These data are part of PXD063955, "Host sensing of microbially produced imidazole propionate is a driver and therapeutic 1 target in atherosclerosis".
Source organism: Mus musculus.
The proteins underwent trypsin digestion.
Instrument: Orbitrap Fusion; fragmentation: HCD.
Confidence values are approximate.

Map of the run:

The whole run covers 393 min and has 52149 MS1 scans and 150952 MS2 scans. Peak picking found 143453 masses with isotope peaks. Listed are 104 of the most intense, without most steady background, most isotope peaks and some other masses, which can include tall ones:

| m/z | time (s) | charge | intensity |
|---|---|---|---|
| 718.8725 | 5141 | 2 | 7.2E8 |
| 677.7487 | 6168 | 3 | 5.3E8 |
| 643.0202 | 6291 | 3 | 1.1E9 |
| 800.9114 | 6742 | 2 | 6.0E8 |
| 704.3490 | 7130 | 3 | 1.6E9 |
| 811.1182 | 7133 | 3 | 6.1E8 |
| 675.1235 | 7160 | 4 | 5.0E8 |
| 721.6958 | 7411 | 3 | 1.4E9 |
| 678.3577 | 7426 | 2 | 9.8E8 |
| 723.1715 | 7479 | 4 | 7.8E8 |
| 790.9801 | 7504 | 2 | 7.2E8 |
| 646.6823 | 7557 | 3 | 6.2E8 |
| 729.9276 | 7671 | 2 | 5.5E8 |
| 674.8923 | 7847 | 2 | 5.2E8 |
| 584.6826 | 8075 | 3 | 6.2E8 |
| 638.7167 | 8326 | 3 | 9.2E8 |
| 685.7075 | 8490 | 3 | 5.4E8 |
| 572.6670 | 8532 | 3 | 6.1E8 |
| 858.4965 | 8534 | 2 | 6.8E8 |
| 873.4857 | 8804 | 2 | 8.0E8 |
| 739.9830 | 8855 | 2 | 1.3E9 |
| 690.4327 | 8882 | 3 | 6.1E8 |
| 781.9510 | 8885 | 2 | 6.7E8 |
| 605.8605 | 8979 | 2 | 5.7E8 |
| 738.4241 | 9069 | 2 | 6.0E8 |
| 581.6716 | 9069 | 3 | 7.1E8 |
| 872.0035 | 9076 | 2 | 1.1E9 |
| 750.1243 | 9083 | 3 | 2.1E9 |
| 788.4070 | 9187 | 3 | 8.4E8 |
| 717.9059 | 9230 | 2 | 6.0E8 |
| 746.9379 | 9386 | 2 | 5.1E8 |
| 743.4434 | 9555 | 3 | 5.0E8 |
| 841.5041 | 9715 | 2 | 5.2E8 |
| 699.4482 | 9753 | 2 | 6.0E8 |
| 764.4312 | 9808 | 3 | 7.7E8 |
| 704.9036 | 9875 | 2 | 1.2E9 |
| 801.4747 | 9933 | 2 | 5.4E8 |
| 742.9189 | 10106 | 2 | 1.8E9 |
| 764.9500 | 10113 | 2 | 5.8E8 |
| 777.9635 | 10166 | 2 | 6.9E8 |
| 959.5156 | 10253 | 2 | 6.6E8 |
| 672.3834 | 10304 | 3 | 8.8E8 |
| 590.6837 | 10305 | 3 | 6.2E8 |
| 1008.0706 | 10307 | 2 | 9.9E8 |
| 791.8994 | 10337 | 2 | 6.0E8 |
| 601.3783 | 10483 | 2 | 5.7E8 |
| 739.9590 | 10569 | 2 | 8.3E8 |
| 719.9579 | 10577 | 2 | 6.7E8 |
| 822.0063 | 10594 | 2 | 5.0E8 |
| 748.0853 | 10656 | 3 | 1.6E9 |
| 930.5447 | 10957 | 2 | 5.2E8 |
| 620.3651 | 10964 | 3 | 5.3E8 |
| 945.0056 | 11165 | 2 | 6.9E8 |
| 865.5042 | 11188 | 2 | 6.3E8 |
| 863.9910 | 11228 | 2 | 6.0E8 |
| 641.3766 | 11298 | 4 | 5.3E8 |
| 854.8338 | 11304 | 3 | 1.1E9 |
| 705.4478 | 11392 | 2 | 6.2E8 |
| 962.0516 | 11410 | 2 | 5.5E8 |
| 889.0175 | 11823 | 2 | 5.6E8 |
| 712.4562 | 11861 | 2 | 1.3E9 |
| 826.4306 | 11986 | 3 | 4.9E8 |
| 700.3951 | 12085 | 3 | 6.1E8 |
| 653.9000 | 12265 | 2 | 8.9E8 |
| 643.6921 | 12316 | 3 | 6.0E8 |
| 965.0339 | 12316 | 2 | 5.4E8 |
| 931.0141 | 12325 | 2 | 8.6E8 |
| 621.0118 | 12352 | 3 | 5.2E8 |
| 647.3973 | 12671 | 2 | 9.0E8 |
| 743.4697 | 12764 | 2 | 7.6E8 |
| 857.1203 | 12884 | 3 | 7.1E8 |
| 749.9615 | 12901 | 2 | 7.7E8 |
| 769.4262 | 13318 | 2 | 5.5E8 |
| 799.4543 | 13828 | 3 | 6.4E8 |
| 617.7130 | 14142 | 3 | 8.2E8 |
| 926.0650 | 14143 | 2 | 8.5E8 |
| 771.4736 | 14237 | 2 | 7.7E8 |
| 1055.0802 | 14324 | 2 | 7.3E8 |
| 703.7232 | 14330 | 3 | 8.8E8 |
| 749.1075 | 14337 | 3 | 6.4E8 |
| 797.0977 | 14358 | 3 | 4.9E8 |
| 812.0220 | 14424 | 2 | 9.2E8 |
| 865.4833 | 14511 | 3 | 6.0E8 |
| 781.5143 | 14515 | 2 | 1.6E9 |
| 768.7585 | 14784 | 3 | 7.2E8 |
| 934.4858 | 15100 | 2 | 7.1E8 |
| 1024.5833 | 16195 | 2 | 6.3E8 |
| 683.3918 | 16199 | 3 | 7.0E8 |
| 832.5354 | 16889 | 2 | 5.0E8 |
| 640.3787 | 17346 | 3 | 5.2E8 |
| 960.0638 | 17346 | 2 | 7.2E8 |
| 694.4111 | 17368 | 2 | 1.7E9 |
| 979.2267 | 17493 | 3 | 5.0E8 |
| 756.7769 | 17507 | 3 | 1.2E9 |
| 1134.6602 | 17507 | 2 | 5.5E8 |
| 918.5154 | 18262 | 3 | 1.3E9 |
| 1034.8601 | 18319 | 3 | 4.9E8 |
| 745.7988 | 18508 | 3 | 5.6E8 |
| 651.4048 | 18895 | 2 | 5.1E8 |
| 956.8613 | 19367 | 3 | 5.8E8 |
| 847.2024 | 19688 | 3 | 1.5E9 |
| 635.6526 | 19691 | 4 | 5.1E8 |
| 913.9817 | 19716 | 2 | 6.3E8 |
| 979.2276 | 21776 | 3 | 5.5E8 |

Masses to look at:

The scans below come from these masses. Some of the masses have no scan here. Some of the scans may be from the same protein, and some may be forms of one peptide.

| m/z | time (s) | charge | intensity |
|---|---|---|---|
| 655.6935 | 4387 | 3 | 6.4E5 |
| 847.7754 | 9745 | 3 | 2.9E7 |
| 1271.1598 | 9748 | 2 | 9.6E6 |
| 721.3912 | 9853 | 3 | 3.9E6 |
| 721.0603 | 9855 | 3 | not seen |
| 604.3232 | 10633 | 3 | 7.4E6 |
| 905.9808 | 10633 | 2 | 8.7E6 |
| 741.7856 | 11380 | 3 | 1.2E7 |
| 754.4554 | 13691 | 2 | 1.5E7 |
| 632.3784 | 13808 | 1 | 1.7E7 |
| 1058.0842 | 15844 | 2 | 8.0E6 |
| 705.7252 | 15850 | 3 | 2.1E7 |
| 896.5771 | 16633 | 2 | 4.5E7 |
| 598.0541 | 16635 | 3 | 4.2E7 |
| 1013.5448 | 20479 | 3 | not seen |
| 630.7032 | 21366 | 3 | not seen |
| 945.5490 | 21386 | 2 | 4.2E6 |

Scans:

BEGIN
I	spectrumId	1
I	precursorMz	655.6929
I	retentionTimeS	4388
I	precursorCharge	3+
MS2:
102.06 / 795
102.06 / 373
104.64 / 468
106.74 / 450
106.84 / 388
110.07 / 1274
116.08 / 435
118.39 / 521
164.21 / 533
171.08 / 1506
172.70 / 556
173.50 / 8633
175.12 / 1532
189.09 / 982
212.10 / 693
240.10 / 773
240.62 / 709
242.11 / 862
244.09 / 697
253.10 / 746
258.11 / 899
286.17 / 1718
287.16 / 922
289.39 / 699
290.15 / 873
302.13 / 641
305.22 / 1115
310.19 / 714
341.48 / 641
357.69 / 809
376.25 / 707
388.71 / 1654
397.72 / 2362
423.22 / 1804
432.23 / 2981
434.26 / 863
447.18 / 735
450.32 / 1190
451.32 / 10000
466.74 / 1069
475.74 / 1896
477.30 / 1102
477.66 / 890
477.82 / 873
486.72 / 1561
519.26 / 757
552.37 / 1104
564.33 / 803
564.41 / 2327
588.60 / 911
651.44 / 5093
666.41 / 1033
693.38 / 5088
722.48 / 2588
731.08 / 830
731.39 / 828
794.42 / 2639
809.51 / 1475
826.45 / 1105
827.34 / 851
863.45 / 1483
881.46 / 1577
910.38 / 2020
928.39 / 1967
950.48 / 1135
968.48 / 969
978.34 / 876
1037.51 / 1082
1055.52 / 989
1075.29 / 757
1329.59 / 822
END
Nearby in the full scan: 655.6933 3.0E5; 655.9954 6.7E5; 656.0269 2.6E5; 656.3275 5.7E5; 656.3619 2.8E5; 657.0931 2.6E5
First choice: [TMTpro]-ATSETSSSTSASLK[TMTpro], 0.99
Source protein: Integrator complex subunit 12 (Ints12, Q9D168)
Fragment ions: y1 at 451.32, y3 at 651.44, b4 at 693.38, b5 at 794.42, y4 at 722.48, y2 at 564.41, b6 at 881.46, b6-H2O at 863.45, y5 at 809.51, b7-H2O at 950.48, intact tag at 305.22, b2 at 477.30, b8-H2O at 1037.51, b8 at 1055.52, b3 at 564.33, immonium E at 102.06, b1 at 376.25

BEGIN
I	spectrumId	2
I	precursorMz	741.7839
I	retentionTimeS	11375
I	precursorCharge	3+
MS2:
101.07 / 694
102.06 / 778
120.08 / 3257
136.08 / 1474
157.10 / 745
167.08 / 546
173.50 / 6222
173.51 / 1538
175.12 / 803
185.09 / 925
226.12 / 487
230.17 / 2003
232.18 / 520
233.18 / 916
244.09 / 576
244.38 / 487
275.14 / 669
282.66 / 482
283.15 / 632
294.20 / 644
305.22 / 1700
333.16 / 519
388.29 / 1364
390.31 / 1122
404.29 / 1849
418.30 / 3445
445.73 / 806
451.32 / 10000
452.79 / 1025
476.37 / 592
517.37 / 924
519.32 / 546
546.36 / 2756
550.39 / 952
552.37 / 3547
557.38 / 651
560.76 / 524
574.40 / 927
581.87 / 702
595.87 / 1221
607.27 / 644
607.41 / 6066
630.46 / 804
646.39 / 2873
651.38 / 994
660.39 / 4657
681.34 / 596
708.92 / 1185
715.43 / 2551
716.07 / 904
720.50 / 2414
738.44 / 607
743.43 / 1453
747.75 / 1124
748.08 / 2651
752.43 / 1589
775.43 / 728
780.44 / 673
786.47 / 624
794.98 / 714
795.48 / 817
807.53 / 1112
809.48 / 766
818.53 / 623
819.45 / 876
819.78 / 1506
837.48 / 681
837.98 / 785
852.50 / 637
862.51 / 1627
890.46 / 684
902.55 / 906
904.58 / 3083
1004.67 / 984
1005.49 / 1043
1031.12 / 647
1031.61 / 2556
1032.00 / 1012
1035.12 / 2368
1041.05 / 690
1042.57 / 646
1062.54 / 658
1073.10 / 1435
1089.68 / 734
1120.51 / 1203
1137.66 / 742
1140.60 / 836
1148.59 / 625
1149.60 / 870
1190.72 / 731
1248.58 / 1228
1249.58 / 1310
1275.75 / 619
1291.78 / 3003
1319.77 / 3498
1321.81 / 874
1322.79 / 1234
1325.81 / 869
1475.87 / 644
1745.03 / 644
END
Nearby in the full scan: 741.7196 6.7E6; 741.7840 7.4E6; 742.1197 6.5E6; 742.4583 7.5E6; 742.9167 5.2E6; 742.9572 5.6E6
First choice: [TMTpro]-IRPTFIGTEPSLGVK[TMTpro], 0.99
Source protein: Branched-chain-amino-acid aminotransferase, cytosolic (Bcat1, P24288)
Fragment ions: y1 at 451.32, y3 at 607.41, b9++ at 660.39, b9 at 1319.77, b1 at 418.30, immonium F at 120.08, y6 at 904.58, a9 at 1291.78, y4 at 720.50, intact tag at 305.22, b11++ at 752.43, b11-H2O++ at 743.43, b8++ at 595.87, b10++ at 708.92, a1 at 390.31, y5 at 807.53, y6++ at 452.79, b9-H2O++ at 651.38, y2 at 550.39, b2 at 574.40, b5-NH3 at 902.55, b13++ isotope at 837.98, immonium E at 102.06, b7 at 1089.68, b8 at 1190.72, b13++ at 837.48, b2-NH3 at 557.38

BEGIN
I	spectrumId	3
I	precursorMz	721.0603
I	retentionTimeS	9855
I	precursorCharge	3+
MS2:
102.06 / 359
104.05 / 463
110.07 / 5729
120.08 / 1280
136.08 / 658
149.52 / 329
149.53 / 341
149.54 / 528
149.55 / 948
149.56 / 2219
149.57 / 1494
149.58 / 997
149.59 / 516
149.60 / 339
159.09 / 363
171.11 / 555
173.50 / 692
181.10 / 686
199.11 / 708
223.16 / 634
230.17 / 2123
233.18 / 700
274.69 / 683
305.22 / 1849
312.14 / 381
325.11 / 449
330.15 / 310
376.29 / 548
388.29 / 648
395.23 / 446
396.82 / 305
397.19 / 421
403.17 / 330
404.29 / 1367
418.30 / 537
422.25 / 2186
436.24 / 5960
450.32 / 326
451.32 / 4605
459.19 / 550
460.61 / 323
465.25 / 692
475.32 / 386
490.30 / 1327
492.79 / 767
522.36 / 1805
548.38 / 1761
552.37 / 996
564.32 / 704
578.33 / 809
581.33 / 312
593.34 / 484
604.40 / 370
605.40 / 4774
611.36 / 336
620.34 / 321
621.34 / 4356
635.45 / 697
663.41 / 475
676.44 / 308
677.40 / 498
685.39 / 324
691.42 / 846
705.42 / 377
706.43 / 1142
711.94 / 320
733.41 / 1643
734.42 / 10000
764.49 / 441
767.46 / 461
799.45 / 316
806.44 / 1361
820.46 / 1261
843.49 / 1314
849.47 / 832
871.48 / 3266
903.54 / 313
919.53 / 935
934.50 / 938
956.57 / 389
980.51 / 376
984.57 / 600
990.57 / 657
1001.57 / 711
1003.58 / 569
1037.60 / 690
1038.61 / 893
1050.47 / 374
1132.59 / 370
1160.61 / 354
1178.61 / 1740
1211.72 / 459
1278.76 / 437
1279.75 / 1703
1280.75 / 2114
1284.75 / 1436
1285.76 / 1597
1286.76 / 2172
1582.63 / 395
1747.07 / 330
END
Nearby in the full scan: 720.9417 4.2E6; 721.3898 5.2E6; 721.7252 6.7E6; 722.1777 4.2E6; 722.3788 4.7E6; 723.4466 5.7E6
First choice: [TMTpro]-GQMLHIPTMENGPK[TMTpro], 0.90
Source protein: Branched-chain-amino-acid aminotransferase, cytosolic (Bcat1, P24288)
Fragment ions: b4 at 734.42, b5++ at 436.24, immonium H at 110.07, y3 at 605.40, y1 at 451.32, b3 at 621.34, b5 at 871.48, intact tag at 305.22, y2 at 548.38, b2 at 490.30, a5 at 843.49, a4 at 706.43, b6++ at 492.79, int PT at 199.11, int PT-H2O at 181.10, y2++ at 274.69, b6 at 984.57, int PT-CO at 171.11, int PTME at 459.19, a3 at 593.34, immonium M at 104.05, int PTM-H2O at 312.14, immonium E at 102.06, y8-NH3 at 1160.61, int PTM at 330.15
Probable second peptide in the scan: [TMTpro]-VC[Carbamidomethyl]LELAK[TMTpro], charge 2, m/z 720.94; its peaks: y2 at 522.36, b2 at 564.32, y3 at 635.45, b3 at 677.40, y4 at 764.49, b4 at 806.44, b5 at 919.53, b6 at 990.57, y6 at 1037.60

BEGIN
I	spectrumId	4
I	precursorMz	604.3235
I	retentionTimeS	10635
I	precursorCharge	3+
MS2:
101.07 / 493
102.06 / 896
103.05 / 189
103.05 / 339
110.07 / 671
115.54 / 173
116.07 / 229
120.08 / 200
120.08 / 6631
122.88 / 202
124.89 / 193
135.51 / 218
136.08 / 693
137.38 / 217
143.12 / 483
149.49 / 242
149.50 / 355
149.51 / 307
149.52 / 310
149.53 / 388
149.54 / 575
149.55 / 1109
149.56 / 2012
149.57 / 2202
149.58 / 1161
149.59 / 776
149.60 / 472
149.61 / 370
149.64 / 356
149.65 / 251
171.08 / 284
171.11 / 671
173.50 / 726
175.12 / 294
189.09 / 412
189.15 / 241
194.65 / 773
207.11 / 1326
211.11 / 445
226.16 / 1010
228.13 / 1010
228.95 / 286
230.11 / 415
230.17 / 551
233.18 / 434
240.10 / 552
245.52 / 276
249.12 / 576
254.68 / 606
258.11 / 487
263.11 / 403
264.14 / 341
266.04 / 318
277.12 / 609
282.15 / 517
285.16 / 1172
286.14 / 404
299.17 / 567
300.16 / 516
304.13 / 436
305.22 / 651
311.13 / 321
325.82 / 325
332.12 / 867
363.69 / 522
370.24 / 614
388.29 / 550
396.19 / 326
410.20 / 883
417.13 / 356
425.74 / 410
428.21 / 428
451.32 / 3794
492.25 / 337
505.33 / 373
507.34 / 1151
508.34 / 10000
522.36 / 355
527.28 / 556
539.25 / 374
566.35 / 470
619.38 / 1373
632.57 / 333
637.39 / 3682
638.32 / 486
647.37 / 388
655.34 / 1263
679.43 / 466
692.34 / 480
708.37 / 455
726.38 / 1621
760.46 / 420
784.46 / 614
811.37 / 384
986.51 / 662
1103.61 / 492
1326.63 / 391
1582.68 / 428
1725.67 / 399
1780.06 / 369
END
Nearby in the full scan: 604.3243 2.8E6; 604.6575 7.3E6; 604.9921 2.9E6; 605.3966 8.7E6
First choice: VQGLEQAVDSFEGK[TMTpro], 0.99
Source protein: BAG family molecular chaperone regulator 3 (Bag3, Q9JLV1)
Fragment ions: y2 at 508.34, immonium F at 120.08, y1 at 451.32, y3 at 637.39, b7 at 726.38, y3-H2O at 619.38, b6 at 655.34, b3 at 285.16, b2 at 228.13, y1++ at 226.16, immonium E at 102.06, int GL at 171.11, y6 at 986.51, intact tag at 305.22, y4 at 784.46, int FE at 277.12, y2++ at 254.68, int FE-CO at 249.12, int QGL at 299.17, b5 at 527.28, int EQ-H2O at 240.10, int GLE-H2O at 282.15, int GLE at 300.16, immonium Q at 101.07, int EQ at 258.11, b6-NH3 at 638.32, int GL-CO at 143.12, b7-H2O at 708.37, b2-NH3 at 211.11, int QGLE at 428.21, int EQ-CO at 230.11, int AVD at 286.14

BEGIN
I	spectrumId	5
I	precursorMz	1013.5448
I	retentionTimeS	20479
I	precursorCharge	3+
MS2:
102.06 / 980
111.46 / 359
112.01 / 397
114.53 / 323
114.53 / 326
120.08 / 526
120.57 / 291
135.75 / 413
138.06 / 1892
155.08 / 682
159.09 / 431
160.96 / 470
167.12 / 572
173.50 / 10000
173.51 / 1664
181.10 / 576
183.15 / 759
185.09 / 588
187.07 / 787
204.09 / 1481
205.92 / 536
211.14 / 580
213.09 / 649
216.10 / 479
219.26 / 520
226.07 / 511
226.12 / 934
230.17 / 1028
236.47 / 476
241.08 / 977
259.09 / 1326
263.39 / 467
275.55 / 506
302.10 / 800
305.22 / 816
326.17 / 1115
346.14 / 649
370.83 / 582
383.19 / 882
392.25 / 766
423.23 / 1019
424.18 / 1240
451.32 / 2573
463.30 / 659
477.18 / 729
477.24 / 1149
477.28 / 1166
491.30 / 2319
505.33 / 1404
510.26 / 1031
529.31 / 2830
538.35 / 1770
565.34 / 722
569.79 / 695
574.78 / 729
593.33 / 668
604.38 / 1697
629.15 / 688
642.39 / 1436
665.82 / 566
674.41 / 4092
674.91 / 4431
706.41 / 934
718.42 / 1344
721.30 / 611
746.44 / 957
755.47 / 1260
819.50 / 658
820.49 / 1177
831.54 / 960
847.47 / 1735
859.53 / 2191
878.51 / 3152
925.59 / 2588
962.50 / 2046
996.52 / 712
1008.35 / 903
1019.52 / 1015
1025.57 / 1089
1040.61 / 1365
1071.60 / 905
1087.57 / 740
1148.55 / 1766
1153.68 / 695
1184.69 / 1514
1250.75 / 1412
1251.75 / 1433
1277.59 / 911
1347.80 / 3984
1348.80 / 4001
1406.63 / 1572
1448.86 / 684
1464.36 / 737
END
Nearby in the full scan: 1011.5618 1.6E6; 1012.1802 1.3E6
First choice: [TMTpro]-WINEDGEEELATPPLDGIILPGVTR, 0.99
Source protein: Branched-chain-amino-acid aminotransferase, cytosolic (Bcat1, P24288)
Fragment ions: y13++ isotope at 674.91, y13++ at 674.41, y13 isotope at 1348.80, y13 at 1347.80, y5 at 529.31, y9 at 925.59, b1 at 491.30, b5 at 962.50, b7 at 1148.55, b4 at 847.47, b2 at 604.38, b9 at 1406.63, y6 at 642.39, y12 isotope at 1251.75, y12 at 1250.75, y10 at 1040.61, b3 at 718.42, y7 at 755.47, int PLD at 326.17, int PPLD at 423.23, b6 at 1019.52, immonium E at 102.06, b8 at 1277.59, int PLDG at 383.19, intact tag at 305.22, int EDG at 302.10, y21-H2O++ at 1087.57, y11 at 1153.68, y14 at 1448.86, int PPLDGI at 593.33, y9++ at 463.30, immonium W at 159.09

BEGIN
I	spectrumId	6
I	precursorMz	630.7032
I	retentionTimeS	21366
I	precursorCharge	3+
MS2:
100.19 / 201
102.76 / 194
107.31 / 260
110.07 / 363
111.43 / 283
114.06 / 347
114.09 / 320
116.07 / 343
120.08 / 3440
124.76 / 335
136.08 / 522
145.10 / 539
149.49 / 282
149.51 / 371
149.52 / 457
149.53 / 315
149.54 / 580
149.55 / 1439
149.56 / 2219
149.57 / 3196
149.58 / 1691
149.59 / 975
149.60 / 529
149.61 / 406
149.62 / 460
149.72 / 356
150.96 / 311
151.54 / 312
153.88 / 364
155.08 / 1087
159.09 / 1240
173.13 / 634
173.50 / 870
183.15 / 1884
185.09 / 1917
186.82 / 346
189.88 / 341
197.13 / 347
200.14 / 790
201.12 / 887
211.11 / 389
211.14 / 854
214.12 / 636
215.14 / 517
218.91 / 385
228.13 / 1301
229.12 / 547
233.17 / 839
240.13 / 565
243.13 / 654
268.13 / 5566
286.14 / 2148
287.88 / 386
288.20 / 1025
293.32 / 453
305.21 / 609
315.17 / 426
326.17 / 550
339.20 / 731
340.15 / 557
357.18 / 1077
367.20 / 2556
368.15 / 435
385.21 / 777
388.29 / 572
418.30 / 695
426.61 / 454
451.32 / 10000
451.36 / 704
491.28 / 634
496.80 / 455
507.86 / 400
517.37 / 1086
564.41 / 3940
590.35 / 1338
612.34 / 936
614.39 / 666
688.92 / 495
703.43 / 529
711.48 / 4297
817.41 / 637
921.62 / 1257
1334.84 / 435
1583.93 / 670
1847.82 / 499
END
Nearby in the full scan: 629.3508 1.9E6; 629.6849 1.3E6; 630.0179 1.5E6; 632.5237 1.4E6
First choice: [Acetyl]-AATVNLELDPIFLK[TMTpro], 0.99
Source protein: Integrator complex subunit 12 (Ints12, Q9D168)
Fragment ions: y1 at 451.32, b3-H2O at 268.13, y3 at 711.48, y2 at 564.41, immonium F at 120.08, b4-H2O at 367.20, b3 at 286.14, b2 at 185.09, int PI-CO at 183.15, int NL at 228.13, y5 at 921.62, int NLE at 357.18, b6 at 612.34, int TV at 201.12, int PI at 211.14, int NL-CO at 200.14, b4 at 385.21, int LE at 243.13, int VN at 214.12, int TV-CO at 173.13, intact tag at 305.21, int LDP at 326.17, int LD at 229.12, int LE-CO at 215.14, int TVN at 315.17, b1 at 114.06

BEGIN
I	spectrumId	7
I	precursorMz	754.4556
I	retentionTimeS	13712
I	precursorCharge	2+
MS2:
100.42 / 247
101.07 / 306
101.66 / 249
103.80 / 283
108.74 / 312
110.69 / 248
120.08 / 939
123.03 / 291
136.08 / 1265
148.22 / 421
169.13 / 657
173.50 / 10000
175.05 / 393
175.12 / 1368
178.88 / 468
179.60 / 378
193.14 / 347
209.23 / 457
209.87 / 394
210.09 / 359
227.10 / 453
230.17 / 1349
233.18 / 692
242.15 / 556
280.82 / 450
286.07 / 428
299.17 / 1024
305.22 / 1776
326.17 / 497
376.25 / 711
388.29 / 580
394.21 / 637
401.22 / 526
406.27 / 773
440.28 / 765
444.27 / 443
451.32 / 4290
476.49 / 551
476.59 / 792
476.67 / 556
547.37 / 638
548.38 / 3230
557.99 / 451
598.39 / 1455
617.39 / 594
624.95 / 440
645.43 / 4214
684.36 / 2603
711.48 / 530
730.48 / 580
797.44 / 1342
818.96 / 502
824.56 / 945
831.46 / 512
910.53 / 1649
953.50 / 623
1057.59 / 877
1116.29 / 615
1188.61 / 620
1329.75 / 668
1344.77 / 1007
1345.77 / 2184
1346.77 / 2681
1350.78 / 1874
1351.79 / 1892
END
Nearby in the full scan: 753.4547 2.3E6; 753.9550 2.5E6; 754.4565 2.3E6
First choice: [TMTpro]-TYDLLFK[TMTpro], 0.99
Source protein: Ras-related protein Rab-10 (Rab10, P61027)
Fragment ions: y1 at 451.32, b3 at 684.36, intact tag at 305.22, b5 at 910.53, y2 at 598.39, b4 at 797.44, immonium Y at 136.08, y4 at 824.56, immonium F at 120.08, b6 at 1057.59, b1 at 406.27, y3 at 711.48

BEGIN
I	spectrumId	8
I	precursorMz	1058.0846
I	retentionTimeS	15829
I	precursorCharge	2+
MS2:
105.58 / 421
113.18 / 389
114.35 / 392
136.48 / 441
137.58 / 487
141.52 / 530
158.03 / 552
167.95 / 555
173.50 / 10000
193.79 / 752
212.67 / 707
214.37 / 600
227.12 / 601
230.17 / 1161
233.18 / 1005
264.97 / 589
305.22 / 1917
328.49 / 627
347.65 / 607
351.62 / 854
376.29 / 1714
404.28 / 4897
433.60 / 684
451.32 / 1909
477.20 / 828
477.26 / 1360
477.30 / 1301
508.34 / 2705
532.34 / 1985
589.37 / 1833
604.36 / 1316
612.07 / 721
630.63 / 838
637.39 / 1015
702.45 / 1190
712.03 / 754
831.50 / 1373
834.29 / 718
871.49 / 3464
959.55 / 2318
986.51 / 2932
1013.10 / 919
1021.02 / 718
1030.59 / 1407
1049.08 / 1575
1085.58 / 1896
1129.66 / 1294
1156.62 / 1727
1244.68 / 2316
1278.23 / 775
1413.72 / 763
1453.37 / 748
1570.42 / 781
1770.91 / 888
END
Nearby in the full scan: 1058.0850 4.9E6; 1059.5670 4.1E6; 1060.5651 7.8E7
Compared with scan 4, the neutral mass is about 304.21 Da heavier. The peaks in common include scan 4's y1, y2, y3 and y6. Shifted by that mass: scan 4's b2 to 532.34, b3 to 589.37, b5 to 831.50, b6 to 959.55, b7 to 1030.59.
First choice: [TMTpro]-VQGLEQAVDSFEGK[TMTpro], 0.99
Source protein: BAG family molecular chaperone regulator 3 (Bag3, Q9JLV1)
Fragment ions: b1 at 404.28, y5 at 871.49, y6 at 986.51, y2 at 508.34, b6 at 959.55, b9 at 1244.68, b2 at 532.34, intact tag at 305.22, y1 at 451.32, y7 at 1085.58, b3 at 589.37, y8 at 1156.62, a1 at 376.29, parent-H2O++ at 1049.08, b7 at 1030.59, b5 at 831.50, b8 at 1129.66, b4 at 702.45, y3 at 637.39, y10 at 1413.72

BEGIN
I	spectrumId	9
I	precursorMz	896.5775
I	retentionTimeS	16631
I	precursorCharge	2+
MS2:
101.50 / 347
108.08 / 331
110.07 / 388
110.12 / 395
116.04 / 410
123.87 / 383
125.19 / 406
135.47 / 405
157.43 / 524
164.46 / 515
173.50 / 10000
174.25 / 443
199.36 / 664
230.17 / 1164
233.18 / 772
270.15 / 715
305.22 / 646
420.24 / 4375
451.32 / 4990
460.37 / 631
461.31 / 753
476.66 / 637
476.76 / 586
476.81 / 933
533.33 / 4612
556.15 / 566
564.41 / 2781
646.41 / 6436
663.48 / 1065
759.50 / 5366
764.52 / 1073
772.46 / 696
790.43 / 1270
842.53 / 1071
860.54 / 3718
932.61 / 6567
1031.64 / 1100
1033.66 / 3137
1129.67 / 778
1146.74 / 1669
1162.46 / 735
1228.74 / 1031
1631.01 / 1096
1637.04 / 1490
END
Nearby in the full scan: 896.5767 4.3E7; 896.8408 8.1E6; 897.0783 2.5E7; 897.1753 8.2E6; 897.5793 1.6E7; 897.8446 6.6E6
First choice: [TMTpro]-DLIITPATVLK[TMTpro], 0.99
Source protein: Branched-chain-amino-acid aminotransferase, cytosolic (Bcat1, P24288)
Fragment ions: y6 at 932.61, b3 at 646.41, b4 at 759.50, y1 at 451.32, b2 at 533.33, b1 at 420.24, b5 at 860.54, y7 at 1033.66, y2 at 564.41, y8 at 1146.74, y4 at 764.52, b5-H2O at 842.53, y3 at 663.48, b9 at 1228.74, int TPA at 270.15, intact tag at 305.22

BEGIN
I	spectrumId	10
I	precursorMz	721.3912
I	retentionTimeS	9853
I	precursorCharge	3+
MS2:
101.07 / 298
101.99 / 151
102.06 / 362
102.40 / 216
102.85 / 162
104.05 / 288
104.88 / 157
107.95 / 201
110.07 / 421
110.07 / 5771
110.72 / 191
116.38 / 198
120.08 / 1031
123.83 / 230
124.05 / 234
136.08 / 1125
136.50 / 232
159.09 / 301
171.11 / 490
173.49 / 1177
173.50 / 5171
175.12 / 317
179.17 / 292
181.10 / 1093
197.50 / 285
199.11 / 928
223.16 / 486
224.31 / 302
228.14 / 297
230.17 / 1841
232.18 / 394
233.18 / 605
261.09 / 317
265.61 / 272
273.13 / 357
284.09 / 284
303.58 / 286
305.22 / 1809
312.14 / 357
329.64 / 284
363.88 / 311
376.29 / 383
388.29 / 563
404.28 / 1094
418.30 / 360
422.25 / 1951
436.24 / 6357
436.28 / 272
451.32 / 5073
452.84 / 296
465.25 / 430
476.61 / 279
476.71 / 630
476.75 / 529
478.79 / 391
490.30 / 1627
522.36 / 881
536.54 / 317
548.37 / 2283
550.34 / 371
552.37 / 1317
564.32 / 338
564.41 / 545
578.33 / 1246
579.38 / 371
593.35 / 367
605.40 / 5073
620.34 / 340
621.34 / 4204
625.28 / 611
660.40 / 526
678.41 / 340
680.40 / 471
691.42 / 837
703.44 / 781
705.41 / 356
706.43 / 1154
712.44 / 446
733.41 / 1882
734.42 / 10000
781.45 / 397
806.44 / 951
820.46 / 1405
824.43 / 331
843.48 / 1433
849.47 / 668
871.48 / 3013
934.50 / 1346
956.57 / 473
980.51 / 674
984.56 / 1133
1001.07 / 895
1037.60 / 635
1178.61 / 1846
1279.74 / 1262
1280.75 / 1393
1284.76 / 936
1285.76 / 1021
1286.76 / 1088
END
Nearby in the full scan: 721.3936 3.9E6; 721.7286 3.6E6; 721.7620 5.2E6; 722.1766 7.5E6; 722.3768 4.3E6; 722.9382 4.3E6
Against scan 3, this peptide measures about 0.99 Da heavier. Shared peaks include that scan's b3, b4, b5, b5++, b6, y1, y2 and y3.
First choice: [TMTpro]-GQMLHIPTMEN[Deamidated]GPK[TMTpro], 0.98
Source protein: Branched-chain-amino-acid aminotransferase, cytosolic (Bcat1, P24288)
Fragment ions: b4 at 734.42, b5++ at 436.24, immonium H at 110.07, y1 at 451.32, y3 at 605.40, b3 at 621.34, b5 at 871.48, y2 at 548.37, y8 at 1178.61, intact tag at 305.22, b2 at 490.30, a5 at 843.48, a4 at 706.43, b6 at 984.56, int PT-H2O at 181.10, int PT at 199.11, y6 at 980.51, y5 at 849.47, int PT-CO at 171.11, a6 at 956.57, a3 at 593.35, immonium E at 102.06, int ME at 261.09, immonium Q at 101.07, immonium M at 104.05

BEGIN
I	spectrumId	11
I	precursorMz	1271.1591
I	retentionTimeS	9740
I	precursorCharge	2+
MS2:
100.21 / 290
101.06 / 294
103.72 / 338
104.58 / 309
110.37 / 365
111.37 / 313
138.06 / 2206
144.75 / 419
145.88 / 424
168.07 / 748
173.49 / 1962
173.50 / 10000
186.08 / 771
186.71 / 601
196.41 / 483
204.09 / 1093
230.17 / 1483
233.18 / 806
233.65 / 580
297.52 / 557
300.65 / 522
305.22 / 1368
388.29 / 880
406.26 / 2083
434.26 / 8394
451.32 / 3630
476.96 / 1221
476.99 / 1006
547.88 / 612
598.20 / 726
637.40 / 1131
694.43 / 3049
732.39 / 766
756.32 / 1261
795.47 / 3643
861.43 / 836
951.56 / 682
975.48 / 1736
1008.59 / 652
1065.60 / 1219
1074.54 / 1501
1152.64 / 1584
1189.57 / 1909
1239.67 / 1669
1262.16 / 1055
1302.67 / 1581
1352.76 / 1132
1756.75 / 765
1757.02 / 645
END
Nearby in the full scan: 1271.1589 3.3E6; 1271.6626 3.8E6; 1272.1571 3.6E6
First choice: [TMTpro]-EPNSENVDISSGGGVTGWK[TMTpro], 0.99
Source protein: Ras-related protein Rab-10 (Rab10, P61027)
Fragment ions: b1 at 434.26, y4 at 795.47, y1 at 451.32, y3 at 694.43, a1 at 406.26, b8 at 1189.57, b6 at 975.48, y10 at 1239.67, y9 at 1152.64, b9 at 1302.67, b7 at 1074.54, intact tag at 305.22, y8 at 1065.60, y11 at 1352.76, y2 at 637.40, parent-H2O++ at 1262.16, b5 at 861.43, b4 at 732.39, y6 at 951.56, y7 at 1008.59

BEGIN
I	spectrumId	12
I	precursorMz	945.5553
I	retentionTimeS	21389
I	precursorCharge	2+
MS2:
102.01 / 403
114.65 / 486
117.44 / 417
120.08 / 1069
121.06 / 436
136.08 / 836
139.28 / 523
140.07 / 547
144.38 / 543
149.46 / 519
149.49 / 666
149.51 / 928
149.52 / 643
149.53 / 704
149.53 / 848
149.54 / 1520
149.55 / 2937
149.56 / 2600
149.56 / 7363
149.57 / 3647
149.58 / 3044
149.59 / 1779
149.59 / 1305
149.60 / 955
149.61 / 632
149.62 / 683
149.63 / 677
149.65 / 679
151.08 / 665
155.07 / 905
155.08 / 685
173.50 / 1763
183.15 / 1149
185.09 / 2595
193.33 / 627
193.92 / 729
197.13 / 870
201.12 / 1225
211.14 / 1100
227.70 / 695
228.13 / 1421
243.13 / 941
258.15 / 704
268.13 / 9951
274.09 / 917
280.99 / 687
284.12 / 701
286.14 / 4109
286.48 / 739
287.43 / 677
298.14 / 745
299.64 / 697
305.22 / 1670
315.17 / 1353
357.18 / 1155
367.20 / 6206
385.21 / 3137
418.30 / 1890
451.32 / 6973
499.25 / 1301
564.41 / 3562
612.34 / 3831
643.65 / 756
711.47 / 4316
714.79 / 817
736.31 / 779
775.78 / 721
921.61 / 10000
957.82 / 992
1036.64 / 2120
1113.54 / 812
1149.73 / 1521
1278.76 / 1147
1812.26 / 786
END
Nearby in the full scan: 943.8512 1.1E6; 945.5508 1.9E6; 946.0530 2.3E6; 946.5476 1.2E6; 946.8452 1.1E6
Same neutral mass as scan 6, in a different charge state and at about the same time. Recurring here: that scan's b2, b3, b4, b6, y1, y2, y3 and y5.
First choice: [Acetyl]-AATVNLELDPIFLK[TMTpro], 0.90
Source protein: Integrator complex subunit 12 (Ints12, Q9D168)
Fragment ions: y5 at 921.61, b3-H2O at 268.13, y1 at 451.32, b4-H2O at 367.20, y3 at 711.47, b3 at 286.14, b6 at 612.34, y2 at 564.41, b4 at 385.21, b2 at 185.09, y6 at 1036.64, intact tag at 305.22, y7 at 1149.73, int NL at 228.13, int TVN at 315.17, b5 at 499.25, int TV at 201.12, int NLE at 357.18, int PI-CO at 183.15, y8 at 1278.76, int PI at 211.14, immonium F at 120.08, int LE at 243.13, a3 at 258.15

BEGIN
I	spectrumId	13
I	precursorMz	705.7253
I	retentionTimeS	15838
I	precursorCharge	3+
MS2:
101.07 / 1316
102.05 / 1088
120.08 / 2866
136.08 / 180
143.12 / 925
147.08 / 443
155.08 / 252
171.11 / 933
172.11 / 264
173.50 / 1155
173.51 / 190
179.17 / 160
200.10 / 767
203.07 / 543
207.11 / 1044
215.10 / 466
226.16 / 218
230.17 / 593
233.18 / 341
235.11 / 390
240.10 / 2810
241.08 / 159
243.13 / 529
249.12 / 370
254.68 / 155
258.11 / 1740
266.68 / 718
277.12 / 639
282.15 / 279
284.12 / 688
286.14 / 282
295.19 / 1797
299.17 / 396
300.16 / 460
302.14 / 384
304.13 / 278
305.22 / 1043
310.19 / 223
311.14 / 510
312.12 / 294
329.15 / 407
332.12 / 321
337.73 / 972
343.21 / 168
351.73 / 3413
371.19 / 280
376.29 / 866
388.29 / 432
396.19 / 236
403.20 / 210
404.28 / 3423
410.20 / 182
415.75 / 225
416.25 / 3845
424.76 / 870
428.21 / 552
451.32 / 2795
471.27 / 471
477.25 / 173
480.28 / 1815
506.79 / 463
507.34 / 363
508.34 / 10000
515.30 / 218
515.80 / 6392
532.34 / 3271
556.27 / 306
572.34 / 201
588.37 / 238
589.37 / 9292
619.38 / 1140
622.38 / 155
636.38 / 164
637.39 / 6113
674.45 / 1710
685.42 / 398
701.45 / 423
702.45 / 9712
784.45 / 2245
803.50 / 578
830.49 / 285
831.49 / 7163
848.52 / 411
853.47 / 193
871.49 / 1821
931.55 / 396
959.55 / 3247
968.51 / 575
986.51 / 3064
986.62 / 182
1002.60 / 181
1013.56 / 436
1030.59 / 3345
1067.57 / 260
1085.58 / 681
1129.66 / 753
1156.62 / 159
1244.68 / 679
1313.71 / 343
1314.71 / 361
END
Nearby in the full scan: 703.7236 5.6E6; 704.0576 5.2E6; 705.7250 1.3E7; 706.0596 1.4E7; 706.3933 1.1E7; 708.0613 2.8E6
The same neutral mass as scan 8, at another charge and at about the same time. Shared peaks include scan 8's b9, y1, y2, y3, y5, y6, y7 and y8.
First choice: [TMTpro]-VQGLEQAVDSFEGK[TMTpro], 0.99
Source protein: BAG family molecular chaperone regulator 3 (Bag3, Q9JLV1)
Fragment ions: y2 at 508.34, b4 at 702.45, b3 at 589.37, b5 at 831.49, y3 at 637.39, b1 at 404.28, b7 at 1030.59, b2 at 532.34, b6 at 959.55, y6 at 986.51, immonium F at 120.08, int EQ-H2O at 240.10, y1 at 451.32, y4 at 784.45, y5 at 871.49, int EQ at 258.11, a4 at 674.45, immonium Q at 101.07, y3-H2O at 619.38, immonium E at 102.05, int SF-CO at 207.11, intact tag at 305.22, int GL at 171.11, int GL-CO at 143.12, a1 at 376.29, int QA at 200.10, b8 at 1129.66, int VDS-H2O at 284.12, y7 at 1085.58, b9 at 1244.68, int FE at 277.12, a5 at 803.50, y6-H2O at 968.51, int QGLE at 428.21, int DS at 203.07, int LE at 243.13, int EQA-H2O at 311.14, int VD at 215.10, int GLE at 300.16, b7-NH3 at 1013.56, int EQA at 329.15, b4-NH3 at 685.42, int QGL at 299.17, a6 at 931.55, int SF at 235.11, int VDS at 302.14, int FE-CO at 249.12, b10-H2O isotope at 1314.71, b10-H2O at 1313.71, int AVD at 286.14, int LEQ at 371.19, int GLE-H2O at 282.15, int QA-CO at 172.11, y7-H2O at 1067.57, y3-H2O++ at 310.19, y1++ at 226.16, b3-NH3 at 572.34, y5-H2O at 853.47, a7 at 1002.60, y8 at 1156.62, y2++ at 254.68

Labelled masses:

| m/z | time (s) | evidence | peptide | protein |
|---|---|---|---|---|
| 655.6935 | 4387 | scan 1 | [TMTpro]-ATSETSSSTSASLK[TMTpro] | Ints12 |
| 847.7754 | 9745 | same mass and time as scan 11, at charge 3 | [TMTpro]-EPNSENVDISSGGGVTGWK[TMTpro] | Rab10 |
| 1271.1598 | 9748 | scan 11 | [TMTpro]-EPNSENVDISSGGGVTGWK[TMTpro] | Rab10 |
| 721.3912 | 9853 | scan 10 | [TMTpro]-GQMLHIPTMEN[Deamidated]GPK[TMTpro] | Bcat1 |
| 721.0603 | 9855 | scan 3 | [TMTpro]-GQMLHIPTMENGPK[TMTpro] | Bcat1 |
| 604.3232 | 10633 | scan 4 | VQGLEQAVDSFEGK[TMTpro] | Bag3 |
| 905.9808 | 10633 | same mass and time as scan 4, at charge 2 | VQGLEQAVDSFEGK[TMTpro] | Bag3 |
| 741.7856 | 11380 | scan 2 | [TMTpro]-IRPTFIGTEPSLGVK[TMTpro] | Bcat1 |
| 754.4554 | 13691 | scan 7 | [TMTpro]-TYDLLFK[TMTpro] | Rab10 |
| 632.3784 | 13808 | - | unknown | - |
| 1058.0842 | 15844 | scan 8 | [TMTpro]-VQGLEQAVDSFEGK[TMTpro] | Bag3 |
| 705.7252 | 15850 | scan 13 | [TMTpro]-VQGLEQAVDSFEGK[TMTpro] | Bag3 |
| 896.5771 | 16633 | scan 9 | [TMTpro]-DLIITPATVLK[TMTpro] | Bcat1 |
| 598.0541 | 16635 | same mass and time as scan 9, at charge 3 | [TMTpro]-DLIITPATVLK[TMTpro] | Bcat1 |
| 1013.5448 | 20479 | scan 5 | [TMTpro]-WINEDGEEELATPPLDGIILPGVTR | Bcat1 |
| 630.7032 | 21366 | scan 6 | [Acetyl]-AATVNLELDPIFLK[TMTpro] | Ints12 |
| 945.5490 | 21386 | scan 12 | [Acetyl]-AATVNLELDPIFLK[TMTpro] | Ints12 |

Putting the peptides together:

- Scans 1, 6 and 12: 2 peptides of Integrator complex subunit 12 (Ints12, Q9D168). These scans cover residues 2-15 and 419-432 of its 461 residues.
- Scans 2, 3, 5, 9 and 10: 4 peptides of Branched-chain-amino-acid aminotransferase, cytosolic (Bcat1, P24288). These scans cover residues 29-39, 162-176, 267-291 and 347-360 of its 386 residues.
- Scans 7 and 11: 2 peptides of Ras-related protein Rab-10 (Rab10, P61027). These scans cover residues 5-11 and 178-196 of its 200 residues.